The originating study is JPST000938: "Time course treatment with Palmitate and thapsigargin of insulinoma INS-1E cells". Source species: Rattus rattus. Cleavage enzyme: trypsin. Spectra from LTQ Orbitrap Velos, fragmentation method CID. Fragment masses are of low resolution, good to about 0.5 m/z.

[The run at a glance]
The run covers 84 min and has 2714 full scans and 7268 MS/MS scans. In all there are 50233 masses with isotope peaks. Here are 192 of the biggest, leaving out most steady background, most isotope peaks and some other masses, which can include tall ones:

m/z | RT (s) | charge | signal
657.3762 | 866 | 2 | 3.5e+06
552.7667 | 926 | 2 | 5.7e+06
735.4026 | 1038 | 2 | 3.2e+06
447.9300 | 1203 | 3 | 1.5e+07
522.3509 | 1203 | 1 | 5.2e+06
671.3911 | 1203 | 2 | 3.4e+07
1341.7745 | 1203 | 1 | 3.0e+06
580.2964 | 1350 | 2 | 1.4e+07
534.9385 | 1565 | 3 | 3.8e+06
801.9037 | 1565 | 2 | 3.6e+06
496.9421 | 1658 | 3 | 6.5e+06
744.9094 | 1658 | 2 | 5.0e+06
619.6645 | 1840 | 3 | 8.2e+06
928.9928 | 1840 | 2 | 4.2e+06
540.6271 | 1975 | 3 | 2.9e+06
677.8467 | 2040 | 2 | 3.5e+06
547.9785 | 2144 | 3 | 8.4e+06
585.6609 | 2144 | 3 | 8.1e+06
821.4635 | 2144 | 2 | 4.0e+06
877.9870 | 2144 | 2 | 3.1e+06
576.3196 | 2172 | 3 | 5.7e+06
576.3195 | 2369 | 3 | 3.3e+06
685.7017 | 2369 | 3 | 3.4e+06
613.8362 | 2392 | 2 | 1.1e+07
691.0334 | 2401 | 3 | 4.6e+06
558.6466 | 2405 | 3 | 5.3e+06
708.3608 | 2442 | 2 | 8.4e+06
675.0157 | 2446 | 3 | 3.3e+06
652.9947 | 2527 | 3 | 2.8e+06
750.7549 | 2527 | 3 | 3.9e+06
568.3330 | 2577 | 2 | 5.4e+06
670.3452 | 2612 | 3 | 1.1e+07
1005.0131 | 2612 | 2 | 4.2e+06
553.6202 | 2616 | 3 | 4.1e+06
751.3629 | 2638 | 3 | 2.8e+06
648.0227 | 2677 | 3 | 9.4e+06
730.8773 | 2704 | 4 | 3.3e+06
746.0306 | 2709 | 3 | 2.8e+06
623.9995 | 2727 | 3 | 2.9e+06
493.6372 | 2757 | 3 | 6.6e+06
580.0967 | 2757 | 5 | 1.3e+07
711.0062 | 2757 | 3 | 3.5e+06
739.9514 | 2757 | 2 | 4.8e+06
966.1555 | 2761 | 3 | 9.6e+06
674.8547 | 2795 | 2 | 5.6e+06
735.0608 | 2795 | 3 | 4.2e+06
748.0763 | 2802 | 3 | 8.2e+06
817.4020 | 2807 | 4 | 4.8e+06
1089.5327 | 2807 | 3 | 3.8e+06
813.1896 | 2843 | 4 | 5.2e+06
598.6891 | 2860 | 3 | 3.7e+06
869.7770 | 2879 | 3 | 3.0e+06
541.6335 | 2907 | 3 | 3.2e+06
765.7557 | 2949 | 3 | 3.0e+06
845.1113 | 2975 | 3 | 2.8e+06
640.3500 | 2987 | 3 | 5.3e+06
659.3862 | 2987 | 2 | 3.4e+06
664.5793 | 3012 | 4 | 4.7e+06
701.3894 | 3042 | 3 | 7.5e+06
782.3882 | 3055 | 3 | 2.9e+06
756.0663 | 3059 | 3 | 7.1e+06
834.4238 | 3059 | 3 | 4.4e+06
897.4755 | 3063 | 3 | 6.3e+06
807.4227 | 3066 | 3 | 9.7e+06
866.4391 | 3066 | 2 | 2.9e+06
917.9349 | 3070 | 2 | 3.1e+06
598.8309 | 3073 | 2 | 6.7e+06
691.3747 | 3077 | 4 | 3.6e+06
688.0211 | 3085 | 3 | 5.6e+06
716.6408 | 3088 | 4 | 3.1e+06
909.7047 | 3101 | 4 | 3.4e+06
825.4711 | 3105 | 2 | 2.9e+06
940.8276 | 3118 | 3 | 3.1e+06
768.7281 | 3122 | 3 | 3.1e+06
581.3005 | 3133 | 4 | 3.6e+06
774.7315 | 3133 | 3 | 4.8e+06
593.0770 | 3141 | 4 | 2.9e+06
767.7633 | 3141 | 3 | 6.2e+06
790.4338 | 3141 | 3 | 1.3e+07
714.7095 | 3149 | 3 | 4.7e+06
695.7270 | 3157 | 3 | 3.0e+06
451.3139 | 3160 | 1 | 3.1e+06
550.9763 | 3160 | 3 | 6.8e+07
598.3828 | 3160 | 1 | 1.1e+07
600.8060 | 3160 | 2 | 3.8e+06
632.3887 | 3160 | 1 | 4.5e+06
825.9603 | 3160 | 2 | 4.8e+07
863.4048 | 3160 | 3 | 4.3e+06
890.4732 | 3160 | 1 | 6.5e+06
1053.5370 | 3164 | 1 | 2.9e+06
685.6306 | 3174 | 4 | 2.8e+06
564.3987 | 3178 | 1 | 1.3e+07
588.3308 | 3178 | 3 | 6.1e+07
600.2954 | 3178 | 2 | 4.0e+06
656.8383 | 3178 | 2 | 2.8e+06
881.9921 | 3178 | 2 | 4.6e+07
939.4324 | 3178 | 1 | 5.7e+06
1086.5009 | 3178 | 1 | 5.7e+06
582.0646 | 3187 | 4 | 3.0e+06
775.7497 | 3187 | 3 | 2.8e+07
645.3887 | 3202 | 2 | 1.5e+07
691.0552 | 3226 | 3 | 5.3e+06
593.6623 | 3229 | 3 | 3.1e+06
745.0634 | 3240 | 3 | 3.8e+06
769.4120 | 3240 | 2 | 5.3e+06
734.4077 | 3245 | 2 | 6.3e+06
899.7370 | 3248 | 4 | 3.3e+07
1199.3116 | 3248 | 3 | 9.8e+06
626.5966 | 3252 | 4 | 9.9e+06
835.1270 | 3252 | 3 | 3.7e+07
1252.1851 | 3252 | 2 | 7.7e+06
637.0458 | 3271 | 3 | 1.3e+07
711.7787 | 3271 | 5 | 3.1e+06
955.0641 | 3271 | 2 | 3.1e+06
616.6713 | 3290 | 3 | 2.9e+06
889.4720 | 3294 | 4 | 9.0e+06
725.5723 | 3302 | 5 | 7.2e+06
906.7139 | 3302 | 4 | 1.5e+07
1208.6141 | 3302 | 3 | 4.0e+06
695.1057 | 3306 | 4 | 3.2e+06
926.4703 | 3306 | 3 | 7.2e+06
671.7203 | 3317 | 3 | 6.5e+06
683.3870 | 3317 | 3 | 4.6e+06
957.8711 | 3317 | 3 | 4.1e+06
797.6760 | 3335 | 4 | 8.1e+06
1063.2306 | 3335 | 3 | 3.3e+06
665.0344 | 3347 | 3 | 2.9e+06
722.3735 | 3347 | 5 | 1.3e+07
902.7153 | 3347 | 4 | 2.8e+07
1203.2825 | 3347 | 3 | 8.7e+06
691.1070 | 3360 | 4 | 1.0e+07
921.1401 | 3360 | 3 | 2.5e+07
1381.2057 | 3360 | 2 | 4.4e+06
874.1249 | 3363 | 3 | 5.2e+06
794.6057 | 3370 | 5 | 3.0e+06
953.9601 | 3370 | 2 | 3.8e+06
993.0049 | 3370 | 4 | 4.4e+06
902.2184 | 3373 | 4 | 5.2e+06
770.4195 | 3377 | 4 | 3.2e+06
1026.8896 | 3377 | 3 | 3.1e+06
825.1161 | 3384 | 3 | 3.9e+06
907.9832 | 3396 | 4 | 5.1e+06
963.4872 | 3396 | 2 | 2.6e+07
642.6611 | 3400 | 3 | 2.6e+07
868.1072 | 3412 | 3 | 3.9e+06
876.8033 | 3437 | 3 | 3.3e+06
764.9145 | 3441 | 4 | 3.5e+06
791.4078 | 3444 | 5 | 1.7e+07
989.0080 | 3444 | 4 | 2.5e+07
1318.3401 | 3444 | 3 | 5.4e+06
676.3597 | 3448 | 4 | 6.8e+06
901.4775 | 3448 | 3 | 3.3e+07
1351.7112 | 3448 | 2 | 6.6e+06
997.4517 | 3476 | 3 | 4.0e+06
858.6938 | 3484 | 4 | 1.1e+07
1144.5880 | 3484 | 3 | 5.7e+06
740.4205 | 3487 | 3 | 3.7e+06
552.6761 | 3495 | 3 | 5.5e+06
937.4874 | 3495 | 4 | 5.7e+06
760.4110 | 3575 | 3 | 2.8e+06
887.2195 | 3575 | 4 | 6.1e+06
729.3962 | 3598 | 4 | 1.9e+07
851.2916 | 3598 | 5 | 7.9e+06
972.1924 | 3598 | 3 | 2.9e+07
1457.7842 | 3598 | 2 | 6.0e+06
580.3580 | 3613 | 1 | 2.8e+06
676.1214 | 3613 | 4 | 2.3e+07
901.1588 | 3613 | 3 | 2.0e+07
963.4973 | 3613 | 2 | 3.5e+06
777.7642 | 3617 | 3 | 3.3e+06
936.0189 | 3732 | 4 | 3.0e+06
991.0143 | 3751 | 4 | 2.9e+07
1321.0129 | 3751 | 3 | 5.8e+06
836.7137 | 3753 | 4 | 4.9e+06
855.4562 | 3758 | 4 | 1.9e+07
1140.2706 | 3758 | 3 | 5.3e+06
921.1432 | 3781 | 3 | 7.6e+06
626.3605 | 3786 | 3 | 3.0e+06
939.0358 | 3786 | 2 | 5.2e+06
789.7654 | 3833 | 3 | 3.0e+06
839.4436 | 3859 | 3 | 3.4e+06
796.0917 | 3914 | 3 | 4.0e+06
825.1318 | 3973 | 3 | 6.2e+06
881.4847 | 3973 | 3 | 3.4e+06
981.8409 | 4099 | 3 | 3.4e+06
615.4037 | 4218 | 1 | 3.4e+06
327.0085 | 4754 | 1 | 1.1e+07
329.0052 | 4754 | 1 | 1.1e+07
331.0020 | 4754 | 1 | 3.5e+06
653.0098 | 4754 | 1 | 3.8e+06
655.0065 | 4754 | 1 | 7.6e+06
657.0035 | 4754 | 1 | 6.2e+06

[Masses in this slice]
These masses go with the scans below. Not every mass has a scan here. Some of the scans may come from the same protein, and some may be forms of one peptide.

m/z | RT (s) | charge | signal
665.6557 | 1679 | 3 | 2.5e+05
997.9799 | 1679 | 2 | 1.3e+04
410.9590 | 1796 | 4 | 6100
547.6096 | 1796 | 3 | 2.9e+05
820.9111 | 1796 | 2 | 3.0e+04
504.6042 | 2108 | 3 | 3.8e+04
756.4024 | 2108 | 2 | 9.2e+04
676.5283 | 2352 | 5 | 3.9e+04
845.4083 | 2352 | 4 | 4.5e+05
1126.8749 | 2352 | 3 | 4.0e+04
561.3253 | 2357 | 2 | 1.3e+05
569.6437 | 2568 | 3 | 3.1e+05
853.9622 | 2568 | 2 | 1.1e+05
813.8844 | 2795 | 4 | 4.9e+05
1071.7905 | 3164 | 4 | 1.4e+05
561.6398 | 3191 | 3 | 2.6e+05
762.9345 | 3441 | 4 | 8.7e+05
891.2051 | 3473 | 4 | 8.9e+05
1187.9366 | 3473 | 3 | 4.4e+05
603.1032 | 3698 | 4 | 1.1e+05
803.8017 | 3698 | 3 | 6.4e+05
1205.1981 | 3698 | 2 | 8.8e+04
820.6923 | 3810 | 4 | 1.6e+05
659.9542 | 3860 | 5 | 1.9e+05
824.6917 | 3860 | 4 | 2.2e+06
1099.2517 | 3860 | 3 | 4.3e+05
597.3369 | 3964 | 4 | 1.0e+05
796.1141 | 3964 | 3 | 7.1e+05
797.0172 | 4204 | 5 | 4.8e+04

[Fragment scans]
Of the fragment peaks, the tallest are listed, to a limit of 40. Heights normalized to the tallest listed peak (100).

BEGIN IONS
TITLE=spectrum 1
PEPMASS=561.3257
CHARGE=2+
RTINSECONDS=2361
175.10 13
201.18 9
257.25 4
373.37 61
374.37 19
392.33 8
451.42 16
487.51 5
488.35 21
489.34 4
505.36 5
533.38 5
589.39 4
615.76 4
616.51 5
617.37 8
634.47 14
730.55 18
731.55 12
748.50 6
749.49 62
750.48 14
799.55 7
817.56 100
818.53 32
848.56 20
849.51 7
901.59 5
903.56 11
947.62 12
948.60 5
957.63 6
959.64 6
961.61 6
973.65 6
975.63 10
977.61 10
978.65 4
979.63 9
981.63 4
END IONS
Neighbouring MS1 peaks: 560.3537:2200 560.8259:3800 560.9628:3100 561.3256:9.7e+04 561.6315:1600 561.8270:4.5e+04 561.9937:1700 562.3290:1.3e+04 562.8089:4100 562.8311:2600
Assigned peaks:
175.10	y1
257.25	y2-NH3
373.37	y3
374.37	y3 isotope
392.33	b1
487.51	b2-H2O
488.35	y4
489.34	y4 isotope
505.36	b2
616.51	b3-H2O
617.37	y5
634.47	b3
730.55	y6
749.49	b4
750.48	b4 isotope
848.56	b5
849.51	b5 isotope
947.62	b6
948.60	b6 isotope
Sequences that fit:
1. (itraq8)-SLEDVVR: 99%
From: Eukaryotic translation initiation factor 3 subunit A (Eif3a, Q1JU68, Rattus norvegicus)

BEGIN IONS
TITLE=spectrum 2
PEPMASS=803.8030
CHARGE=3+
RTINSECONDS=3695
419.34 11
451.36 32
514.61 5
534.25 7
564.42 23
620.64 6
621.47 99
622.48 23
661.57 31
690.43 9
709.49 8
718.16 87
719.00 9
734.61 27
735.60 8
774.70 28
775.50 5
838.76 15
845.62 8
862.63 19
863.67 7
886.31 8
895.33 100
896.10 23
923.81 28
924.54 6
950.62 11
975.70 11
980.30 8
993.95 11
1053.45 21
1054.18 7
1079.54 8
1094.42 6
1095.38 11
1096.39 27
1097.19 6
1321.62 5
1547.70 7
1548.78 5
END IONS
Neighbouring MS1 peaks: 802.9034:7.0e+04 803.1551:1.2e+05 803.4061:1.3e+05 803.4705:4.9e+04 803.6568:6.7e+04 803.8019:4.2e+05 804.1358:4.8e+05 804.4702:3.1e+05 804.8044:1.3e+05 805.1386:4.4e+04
Assigned peaks:
419.34	b1
451.36	y1
534.25	b2
564.42	y2
621.47	y3
622.48	y3 isotope
661.57	b9++
690.43	b4
718.16	b10++
734.61	y4
735.60	y4 isotope
774.70	b11++
838.76	b12++
845.62	y5-NH3
862.63	y5
863.67	y5 isotope
886.31	b13-H2O++
895.33	b13++
923.81	b14++
950.62	b6
975.70	y6
980.30	b15++
1079.54	b7
1321.62	b9
Sequences that fit:
1. (itraq8)-NN(deam)GVLFENQLLQIGLK(itraq8): 90%
2. (itraq8)-N(deam)NGVLFENQLLQIGLK(itraq8): 5%
From: AP-2 complex subunit alpha-2 (Ap2a2, P18484, Rattus norvegicus)

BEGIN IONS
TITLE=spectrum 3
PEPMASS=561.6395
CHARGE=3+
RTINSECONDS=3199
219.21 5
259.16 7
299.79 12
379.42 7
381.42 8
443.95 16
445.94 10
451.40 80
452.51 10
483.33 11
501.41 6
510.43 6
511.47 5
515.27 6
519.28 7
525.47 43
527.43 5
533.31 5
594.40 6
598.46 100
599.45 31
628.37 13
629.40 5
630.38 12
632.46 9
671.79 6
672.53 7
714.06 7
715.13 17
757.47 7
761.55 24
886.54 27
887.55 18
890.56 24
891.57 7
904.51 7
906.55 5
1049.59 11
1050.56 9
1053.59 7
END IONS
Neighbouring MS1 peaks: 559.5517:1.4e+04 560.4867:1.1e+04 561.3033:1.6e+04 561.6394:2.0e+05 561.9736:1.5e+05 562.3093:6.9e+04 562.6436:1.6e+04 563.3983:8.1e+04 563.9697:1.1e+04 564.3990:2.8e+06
Assigned peaks: no assignments
Sequences that fit: none found

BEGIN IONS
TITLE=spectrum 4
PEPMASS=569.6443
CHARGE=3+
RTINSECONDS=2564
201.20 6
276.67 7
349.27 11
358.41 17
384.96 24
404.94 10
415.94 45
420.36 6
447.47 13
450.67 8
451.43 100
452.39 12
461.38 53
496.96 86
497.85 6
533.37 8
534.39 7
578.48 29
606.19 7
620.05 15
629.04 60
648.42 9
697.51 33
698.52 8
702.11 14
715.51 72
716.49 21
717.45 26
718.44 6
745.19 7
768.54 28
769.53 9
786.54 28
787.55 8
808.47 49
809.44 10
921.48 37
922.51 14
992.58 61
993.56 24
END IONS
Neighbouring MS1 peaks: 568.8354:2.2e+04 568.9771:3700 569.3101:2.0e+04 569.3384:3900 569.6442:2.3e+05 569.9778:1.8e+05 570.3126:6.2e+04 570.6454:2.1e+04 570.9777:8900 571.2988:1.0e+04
Assigned peaks:
276.67	y2++
358.41	y3++
384.96	y4-H2O++
404.94	b4++
420.36	b1
450.67	y5++
451.43	y1
452.39	y1 isotope
461.38	b5++
496.96	b6++
533.37	b2
578.48	b7++
620.05	b8-H2O++
629.04	b8++
648.42	b3
697.51	y3-H2O
715.51	y3
716.49	y3 isotope
768.54	y4-H2O
769.53	y4-H2O isotope
786.54	y4
787.55	y4 isotope
808.47	b4
809.44	b4 isotope
921.48	b5
922.51	b5 isotope
992.58	b6
993.56	b6 isotope
Sequences that fit:
1. (itraq8)-DIDC(cam)IAYTK(itraq8): 99%
From: tRNA N6-adenosine threonylcarbamoyltransferase (Osgep, Q9WVS2, Rattus norvegicus)

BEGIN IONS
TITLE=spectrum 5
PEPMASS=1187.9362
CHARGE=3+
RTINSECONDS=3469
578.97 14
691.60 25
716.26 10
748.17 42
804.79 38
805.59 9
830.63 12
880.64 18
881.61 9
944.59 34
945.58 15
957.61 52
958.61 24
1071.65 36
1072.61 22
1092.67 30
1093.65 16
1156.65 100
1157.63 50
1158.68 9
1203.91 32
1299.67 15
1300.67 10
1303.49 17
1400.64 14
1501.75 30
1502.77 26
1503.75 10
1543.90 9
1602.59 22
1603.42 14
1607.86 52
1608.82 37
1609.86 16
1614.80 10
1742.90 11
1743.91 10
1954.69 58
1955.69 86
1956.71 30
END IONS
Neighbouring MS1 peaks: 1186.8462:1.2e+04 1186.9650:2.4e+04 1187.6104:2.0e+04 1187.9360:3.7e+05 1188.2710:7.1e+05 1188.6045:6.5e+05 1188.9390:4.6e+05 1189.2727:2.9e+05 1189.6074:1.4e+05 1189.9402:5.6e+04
Assigned peaks:
578.97	b7++
691.60	b9++
748.17	b10++
804.79	b11++
830.63	b4
944.59	b5
945.58	b5 isotope
957.61	y8
958.61	y8 isotope
1071.65	y9
1072.61	y9 isotope
1156.65	b7
1157.63	b7 isotope
1203.91	y21++
1299.67	y11
1300.67	y11 isotope
1303.49	b20++
1400.64	y12
1501.75	y13
1502.77	y13 isotope
1543.90	b24-H2O++
1602.59	b25++
1607.86	b11
1608.82	b11 isotope
1614.80	y14
1742.90	y15
1743.91	y15 isotope
Sequences that fit:
1. (itraq8)-M(ox)QHLNPDPQLIPDQITTDINPEC(cam)LVSPR: 99%
From: FERM domain containing kindlin 2 (Fermt2, A0A8I6G699, Rattus norvegicus)

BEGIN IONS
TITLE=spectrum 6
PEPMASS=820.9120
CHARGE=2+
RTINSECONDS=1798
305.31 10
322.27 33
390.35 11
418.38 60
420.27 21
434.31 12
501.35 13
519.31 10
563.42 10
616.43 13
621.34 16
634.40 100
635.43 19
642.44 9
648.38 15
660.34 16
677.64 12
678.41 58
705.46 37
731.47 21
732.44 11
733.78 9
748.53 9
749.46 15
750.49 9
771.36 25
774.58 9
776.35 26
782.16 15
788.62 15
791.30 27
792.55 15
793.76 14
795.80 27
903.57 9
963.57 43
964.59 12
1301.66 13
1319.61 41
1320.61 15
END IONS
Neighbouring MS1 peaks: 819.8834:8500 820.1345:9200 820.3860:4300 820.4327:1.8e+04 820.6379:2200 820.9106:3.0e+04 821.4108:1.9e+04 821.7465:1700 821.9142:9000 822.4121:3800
Assigned peaks:
305.31	y2-NH3
322.27	y2
434.31	b1
563.42	b2
621.34	y5
660.34	b3-H2O
678.41	b3
963.57	y8
964.59	y8 isotope
1301.66	b9-H2O
1319.61	b9
1320.61	b9 isotope
Sequences that fit:
1. (itraq8)-EEDGREAVEFR: 99%
From: Proton-activated chloride channel (Pacc1, Q66H28, Rattus norvegicus)

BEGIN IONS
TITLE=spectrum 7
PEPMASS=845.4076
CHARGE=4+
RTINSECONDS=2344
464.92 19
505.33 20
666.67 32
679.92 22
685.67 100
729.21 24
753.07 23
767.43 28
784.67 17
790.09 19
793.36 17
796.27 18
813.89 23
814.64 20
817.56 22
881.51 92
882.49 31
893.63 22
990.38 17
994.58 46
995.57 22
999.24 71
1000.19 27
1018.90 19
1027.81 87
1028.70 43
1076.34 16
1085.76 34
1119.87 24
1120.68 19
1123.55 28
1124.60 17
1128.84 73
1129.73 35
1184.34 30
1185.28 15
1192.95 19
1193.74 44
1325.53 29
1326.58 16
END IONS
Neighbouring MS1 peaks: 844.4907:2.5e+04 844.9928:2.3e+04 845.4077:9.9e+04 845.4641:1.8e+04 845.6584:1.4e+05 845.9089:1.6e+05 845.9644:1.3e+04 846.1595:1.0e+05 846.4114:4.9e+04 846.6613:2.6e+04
Assigned peaks:
464.92	y7++
505.33	b2
666.67	y17+++
685.67	y18+++
753.07	y20+++
767.43	b4
793.36	y13++
881.51	b6
882.49	b6 isotope
893.63	y15++
994.58	b7
995.57	b7 isotope
999.24	y17++
1027.81	y18++
1123.55	b8
1124.60	b8 isotope
1128.84	y20++
1192.95	y21++
Sequences that fit:
1. (itraq8)-TVM(ox)DGGLESDGPNVTENGLEDESRPQRR: 90%
From: FMR1 autosomal homolog 2 (Fxr2, A0A8J8YNR6, Rattus norvegicus)

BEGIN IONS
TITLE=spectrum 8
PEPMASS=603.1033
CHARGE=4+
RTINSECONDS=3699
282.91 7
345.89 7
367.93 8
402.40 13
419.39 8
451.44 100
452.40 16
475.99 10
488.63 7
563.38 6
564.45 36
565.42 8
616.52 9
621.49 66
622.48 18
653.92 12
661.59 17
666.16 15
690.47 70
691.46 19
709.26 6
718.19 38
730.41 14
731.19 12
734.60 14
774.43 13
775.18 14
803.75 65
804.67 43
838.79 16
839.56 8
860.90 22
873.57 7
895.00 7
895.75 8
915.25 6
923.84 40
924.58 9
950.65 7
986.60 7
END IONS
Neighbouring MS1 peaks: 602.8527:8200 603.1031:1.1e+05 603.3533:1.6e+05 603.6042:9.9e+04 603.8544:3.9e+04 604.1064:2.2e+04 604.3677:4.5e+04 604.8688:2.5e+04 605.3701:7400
The same neutral mass as scan 2, at another charge and at about the same time. Shared peaks include scan 2's b11++, b12++, b13++, b14++, y1, y2, y3 and y4.
Assigned peaks:
282.91	y2++
345.89	b4++
367.93	y4++
402.40	b5++
419.39	b1
451.44	y1
452.40	y1 isotope
475.99	b6++
488.63	y6++
563.38	a3
564.45	y2
565.42	y2 isotope
621.49	y3
622.48	y3 isotope
661.59	b9++
666.16	y9++
690.47	b4
691.46	b4 isotope
718.19	b10++
730.41	y10++
734.60	y4
774.43	b11++
838.79	b12++
860.90	y12++
895.00	b13++
923.84	b14++
950.65	b6
Sequences that fit:
1. (itraq8)-NN(deam)GVLFENQLLQIGLK(itraq8): 85%
2. (itraq8)-N(deam)NGVLFENQLLQIGLK(itraq8): 10%
From: AP-2 complex subunit alpha-2 (Ap2a2, P18484, Rattus norvegicus)

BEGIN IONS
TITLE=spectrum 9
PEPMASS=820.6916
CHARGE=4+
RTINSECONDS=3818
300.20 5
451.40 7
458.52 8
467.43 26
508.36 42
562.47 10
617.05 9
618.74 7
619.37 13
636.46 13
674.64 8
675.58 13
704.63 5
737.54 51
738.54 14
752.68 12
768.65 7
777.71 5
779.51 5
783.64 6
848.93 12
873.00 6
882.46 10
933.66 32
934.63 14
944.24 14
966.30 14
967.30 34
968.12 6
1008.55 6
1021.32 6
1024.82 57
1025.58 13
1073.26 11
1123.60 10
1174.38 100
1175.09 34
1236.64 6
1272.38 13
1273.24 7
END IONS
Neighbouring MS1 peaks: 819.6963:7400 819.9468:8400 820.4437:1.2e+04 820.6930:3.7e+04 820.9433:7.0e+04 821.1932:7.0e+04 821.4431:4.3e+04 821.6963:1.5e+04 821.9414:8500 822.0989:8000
Assigned peaks:
451.40	y1
467.43	y6++
508.36	y2
562.47	b7++
617.05	y8++
636.46	y3
674.64	y9++
675.58	b9++
737.54	y4
738.54	y4 isotope
752.68	y10++
768.65	b11++
873.00	y12++
933.66	y6
934.63	y6 isotope
966.30	y14++
967.30	b14++
1008.55	b6
1024.82	b15++
1073.26	b16++
1123.60	b7
1174.38	b17++
1236.64	b8
1272.38	b19++
Sequences that fit:
1. (itraq8)-IDM(ox)NLTDLLGELQRDPW(ox)PVTQGK(itraq8): 65%
2. (itraq8)-IDM(ox)NLTDLLGELQRDP(ox)WPVTQGK(itraq8): 25%
From: Protein transport protein SEC23 (Sec23b, A0A8I5ZKS5, Rattus norvegicus)

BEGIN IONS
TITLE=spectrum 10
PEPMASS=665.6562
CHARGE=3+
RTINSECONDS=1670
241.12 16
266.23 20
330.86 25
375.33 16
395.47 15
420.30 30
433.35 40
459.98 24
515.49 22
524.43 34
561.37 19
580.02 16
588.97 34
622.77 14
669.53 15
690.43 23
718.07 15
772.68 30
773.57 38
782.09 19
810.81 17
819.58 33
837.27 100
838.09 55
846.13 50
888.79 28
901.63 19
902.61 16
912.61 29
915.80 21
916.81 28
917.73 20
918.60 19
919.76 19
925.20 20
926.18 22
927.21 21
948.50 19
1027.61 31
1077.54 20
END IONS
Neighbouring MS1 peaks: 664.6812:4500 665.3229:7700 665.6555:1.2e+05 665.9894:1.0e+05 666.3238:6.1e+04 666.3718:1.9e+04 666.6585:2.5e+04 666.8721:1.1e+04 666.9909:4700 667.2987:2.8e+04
Assigned peaks:
266.23	y4++
330.86	y5++
375.33	y3
395.47	y6++
433.35	b1
459.98	y7++
515.49	y8-H2O++
524.43	y8++
561.37	b2
580.02	y9-H2O++
588.97	y9++
690.43	b3
718.07	y11++
782.09	y12++
810.81	b10++
819.58	b4
948.50	b5
1077.54	b6
Sequences that fit:
1. (itraq8)-QQEEEEEEERLSR: 99%
From: Chromogranin-A (Chga, P10354, Rattus norvegicus)

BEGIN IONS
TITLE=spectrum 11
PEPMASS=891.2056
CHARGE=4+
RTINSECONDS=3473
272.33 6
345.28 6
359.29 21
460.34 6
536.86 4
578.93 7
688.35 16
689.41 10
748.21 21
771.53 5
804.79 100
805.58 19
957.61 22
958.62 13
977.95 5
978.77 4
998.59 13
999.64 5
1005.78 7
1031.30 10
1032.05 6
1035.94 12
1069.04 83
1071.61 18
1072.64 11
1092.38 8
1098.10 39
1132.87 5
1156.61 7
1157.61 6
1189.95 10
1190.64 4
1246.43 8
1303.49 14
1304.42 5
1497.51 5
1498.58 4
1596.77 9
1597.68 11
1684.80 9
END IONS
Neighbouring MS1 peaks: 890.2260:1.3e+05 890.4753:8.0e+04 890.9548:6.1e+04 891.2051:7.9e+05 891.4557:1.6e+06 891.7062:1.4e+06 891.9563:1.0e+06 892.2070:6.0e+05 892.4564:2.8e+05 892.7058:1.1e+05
The same neutral mass as scan 5, in a different charge state and at about the same time. Recurring here: that scan's b7, b7++, b10++, b11++, b20++, y8 and y9.
Assigned peaks:
272.33	y2
359.29	y3
578.93	b7++
748.21	b10++
804.79	b11++
957.61	y8
958.62	y8 isotope
977.95	y17++
1031.30	b15++
1071.61	y9
1072.64	y9 isotope
1156.61	b7
1157.61	b7 isotope
1189.95	b18++
1246.43	b19++
1303.49	b20++
Sequences that fit:
1. (itraq8)-M(ox)QHLNPDPQLIPDQITTDINPEC(cam)LVSPR: 90%
From: FERM domain containing kindlin 2 (Fermt2, A0A8I6G699, Rattus norvegicus)

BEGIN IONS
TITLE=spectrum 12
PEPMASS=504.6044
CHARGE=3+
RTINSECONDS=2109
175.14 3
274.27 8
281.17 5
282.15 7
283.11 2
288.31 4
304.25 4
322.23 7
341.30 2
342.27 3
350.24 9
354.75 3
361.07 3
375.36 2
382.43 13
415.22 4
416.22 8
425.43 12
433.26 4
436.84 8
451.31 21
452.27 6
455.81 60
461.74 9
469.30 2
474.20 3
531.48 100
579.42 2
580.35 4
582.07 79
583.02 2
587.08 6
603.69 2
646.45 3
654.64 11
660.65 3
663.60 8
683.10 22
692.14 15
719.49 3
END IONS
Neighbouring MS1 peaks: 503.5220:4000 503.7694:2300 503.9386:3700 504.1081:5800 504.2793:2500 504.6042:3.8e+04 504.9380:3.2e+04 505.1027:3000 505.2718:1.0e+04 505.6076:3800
Assigned peaks:
175.14	y1
288.31	y2
322.23	a3
350.24	b3
425.43	y4++
433.26	b4-H2O
451.31	b4
452.27	b4 isotope
455.81	y9-H2O+++
461.74	y9+++
531.48	y6++
582.07	y7++
654.64	y8-H2O++
663.60	y8++
683.10	y9-H2O++
692.14	y9++
Sequences that fit:
1. (ac)-SGYTPDEK(itraq8)LR: 99%
From: NADH dehydrogenase [ubiquinone] 1 beta subcomplex subunit 6 (Ndufb6, A6IIR1, Rattus norvegicus)

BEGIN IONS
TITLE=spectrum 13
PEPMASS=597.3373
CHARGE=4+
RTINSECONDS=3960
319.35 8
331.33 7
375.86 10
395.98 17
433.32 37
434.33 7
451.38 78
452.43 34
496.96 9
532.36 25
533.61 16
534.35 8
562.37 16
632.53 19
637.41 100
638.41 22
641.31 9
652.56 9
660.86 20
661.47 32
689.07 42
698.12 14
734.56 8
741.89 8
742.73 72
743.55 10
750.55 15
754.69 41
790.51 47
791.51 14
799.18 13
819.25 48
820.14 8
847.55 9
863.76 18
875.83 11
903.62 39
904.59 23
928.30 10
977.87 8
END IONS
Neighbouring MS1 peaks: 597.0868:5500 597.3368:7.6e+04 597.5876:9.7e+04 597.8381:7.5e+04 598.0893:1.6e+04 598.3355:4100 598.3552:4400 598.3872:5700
Assigned peaks:
319.35	y3++
331.33	b3++
375.86	y4++
395.98	b4++
433.32	b1
451.38	y1
496.96	y6++
532.36	b2
562.37	y2-H2O
632.53	b8-H2O++
637.41	y3
638.41	y3 isotope
641.31	b8++
660.86	y9++
661.47	b3
689.07	b9-H2O++
698.12	b9++
742.73	y10++
750.55	y4
754.69	b10++
790.51	b4
791.51	b4 isotope
799.18	y11++
819.25	b11++
863.76	y12++
875.83	b12++
903.62	b5
904.59	b5 isotope
928.30	y13++
977.87	y14++
Sequences that fit:
1. (itraq8)-QVEELYQSLLELGEK(itraq8): 99%
From: Spectrin alpha chain, non-erythrocytic 1 (Sptan1, P16086, Rattus norvegicus)

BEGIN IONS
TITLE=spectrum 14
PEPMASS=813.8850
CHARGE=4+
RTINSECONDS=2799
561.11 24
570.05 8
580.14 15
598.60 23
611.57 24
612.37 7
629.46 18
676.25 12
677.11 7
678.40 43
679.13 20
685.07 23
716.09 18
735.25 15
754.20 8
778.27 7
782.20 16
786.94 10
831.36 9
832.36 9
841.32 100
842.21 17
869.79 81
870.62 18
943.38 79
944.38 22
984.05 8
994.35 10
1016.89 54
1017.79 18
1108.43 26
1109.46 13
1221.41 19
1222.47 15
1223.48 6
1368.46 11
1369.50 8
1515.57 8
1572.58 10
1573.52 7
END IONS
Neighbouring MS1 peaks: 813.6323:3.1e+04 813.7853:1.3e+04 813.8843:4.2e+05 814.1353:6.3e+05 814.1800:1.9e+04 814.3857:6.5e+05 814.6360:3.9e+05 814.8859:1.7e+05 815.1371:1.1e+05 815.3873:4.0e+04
Assigned peaks: no assignments
Sequences that fit: no confident match

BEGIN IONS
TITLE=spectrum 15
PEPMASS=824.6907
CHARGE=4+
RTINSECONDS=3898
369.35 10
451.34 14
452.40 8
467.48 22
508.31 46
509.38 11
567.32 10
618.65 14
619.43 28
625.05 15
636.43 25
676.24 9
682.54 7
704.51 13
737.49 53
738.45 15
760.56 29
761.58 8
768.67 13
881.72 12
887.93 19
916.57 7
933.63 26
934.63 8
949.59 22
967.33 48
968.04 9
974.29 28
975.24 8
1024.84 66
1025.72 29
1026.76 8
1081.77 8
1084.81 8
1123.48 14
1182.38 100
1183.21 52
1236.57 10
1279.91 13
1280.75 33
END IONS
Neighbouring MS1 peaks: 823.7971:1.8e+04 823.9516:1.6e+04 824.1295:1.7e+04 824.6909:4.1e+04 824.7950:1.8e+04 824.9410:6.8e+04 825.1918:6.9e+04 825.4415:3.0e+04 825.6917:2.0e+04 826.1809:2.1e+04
Assigned peaks:
369.35	y4++
451.34	y1
467.48	y6++
508.31	y2
509.38	y2 isotope
619.43	y3-NH3
636.43	y3
682.54	y9++
737.49	y4
738.45	y4 isotope
760.56	y10++
768.67	b11++
916.57	y6-NH3
933.63	y6
934.63	y6 isotope
967.33	b14++
974.29	y14++
1024.84	b15++
1123.48	b7
1182.38	b17++
1236.57	b8
Sequences that fit:
1. (itraq8)-IDM(ox)NLTDLLGELQRDPW(diox)PVTQGK(itraq8): 85%
2. other: 15%
From: Protein transport protein SEC23 (Sec23b, A0A8I5ZKS5, Rattus norvegicus)

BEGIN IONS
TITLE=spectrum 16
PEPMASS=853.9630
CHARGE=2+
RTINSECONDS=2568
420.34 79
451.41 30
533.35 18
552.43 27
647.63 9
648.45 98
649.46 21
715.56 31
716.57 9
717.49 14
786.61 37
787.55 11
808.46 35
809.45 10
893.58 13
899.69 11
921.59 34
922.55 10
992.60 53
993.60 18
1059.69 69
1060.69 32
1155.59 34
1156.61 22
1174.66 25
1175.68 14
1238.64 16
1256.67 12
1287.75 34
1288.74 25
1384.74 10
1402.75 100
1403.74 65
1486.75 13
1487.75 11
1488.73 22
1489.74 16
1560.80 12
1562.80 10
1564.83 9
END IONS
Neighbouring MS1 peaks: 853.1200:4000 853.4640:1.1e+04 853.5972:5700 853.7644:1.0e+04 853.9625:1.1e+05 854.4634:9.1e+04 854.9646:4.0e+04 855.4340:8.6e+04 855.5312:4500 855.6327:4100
The same neutral mass as scan 4, in a different charge state and at about the same time. Recurring here: that scan's b2, b3, b4, b5, b6, y1, y3 and y4.
Assigned peaks:
420.34	b1
451.41	y1
533.35	b2
552.43	y2
648.45	b3
649.46	b3 isotope
715.56	y3
716.57	y3 isotope
786.61	y4
787.55	y4 isotope
808.46	b4
809.45	b4 isotope
893.58	a5
899.69	y5
921.59	b5
922.55	b5 isotope
992.60	b6
993.60	b6 isotope
1059.69	y6
1060.69	y6 isotope
1155.59	b7
1156.61	b7 isotope
1174.66	y7
1175.68	y7 isotope
1238.64	b8-H2O
1256.67	b8
1287.75	y8
1288.74	y8 isotope
Sequences that fit:
1. (itraq8)-DIDC(cam)IAYTK(itraq8): 99%
From: tRNA N6-adenosine threonylcarbamoyltransferase (Osgep, Q9WVS2, Rattus norvegicus)

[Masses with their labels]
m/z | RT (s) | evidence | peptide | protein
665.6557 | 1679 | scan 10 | (itraq8)-QQEEEEEEERLSR | Chga
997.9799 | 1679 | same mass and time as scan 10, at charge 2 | (itraq8)-QQEEEEEEERLSR | Chga
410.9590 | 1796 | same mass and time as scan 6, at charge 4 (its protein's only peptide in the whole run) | (itraq8)-EEDGREAVEFR | Pacc1 (rests on one peptide)
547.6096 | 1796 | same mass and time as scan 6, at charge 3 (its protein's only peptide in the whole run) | (itraq8)-EEDGREAVEFR | Pacc1 (rests on one peptide)
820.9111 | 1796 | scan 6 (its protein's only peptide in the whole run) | (itraq8)-EEDGREAVEFR | Pacc1 (rests on one peptide)
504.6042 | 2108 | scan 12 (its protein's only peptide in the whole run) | (ac)-SGYTPDEK(itraq8)LR | Ndufb6 (rests on one peptide)
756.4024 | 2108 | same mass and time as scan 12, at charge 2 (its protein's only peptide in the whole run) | (ac)-SGYTPDEK(itraq8)LR | Ndufb6 (rests on one peptide)
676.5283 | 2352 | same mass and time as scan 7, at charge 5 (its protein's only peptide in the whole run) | (itraq8)-TVM(ox)DGGLESDGPNVTENGLEDESRPQRR | Fxr2 (rests on one peptide)
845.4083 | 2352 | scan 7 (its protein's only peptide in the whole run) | (itraq8)-TVM(ox)DGGLESDGPNVTENGLEDESRPQRR | Fxr2 (rests on one peptide)
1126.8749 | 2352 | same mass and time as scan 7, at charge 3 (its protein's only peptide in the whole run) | (itraq8)-TVM(ox)DGGLESDGPNVTENGLEDESRPQRR | Fxr2 (rests on one peptide)
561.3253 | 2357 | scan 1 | (itraq8)-SLEDVVR | Eif3a
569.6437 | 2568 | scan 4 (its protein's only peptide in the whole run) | (itraq8)-DIDC(cam)IAYTK(itraq8) | Osgep (rests on one peptide)
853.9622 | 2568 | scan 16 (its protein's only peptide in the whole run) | (itraq8)-DIDC(cam)IAYTK(itraq8) | Osgep (rests on one peptide)
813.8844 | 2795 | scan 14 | unassigned | -
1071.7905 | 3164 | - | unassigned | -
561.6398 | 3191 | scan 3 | unassigned | -
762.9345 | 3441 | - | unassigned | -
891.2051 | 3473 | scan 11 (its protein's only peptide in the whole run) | (itraq8)-M(ox)QHLNPDPQLIPDQITTDINPEC(cam)LVSPR | Fermt2 (rests on one peptide)
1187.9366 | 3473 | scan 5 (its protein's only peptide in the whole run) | (itraq8)-M(ox)QHLNPDPQLIPDQITTDINPEC(cam)LVSPR | Fermt2 (rests on one peptide)
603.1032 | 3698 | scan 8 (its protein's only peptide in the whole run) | (itraq8)-NN(deam)GVLFENQLLQIGLK(itraq8) (site uncertain) | Ap2a2 (rests on one peptide)
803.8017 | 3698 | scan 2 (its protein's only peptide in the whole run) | (itraq8)-NN(deam)GVLFENQLLQIGLK(itraq8) (site uncertain) | Ap2a2 (rests on one peptide)
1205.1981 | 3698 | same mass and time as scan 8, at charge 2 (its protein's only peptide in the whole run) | (itraq8)-NN(deam)GVLFENQLLQIGLK(itraq8) (site uncertain) | Ap2a2 (rests on one peptide)
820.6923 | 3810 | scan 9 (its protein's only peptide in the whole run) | (itraq8)-IDM(ox)NLTDLLGELQRDPW(ox)PVTQGK(itraq8) (site uncertain) | Sec23b (rests on one peptide)
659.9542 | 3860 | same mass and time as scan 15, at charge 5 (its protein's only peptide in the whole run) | (itraq8)-IDM(ox)NLTDLLGELQRDPW(diox)PVTQGK(itraq8) | Sec23b (rests on one peptide)
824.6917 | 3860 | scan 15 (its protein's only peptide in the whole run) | (itraq8)-IDM(ox)NLTDLLGELQRDPW(diox)PVTQGK(itraq8) | Sec23b (rests on one peptide)
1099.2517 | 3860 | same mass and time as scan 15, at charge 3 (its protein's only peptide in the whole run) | (itraq8)-IDM(ox)NLTDLLGELQRDPW(diox)PVTQGK(itraq8) | Sec23b (rests on one peptide)
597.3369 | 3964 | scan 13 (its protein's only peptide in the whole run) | (itraq8)-QVEELYQSLLELGEK(itraq8) | Sptan1 (rests on one peptide)
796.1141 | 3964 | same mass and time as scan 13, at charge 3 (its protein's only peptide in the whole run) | (itraq8)-QVEELYQSLLELGEK(itraq8) | Sptan1 (rests on one peptide)
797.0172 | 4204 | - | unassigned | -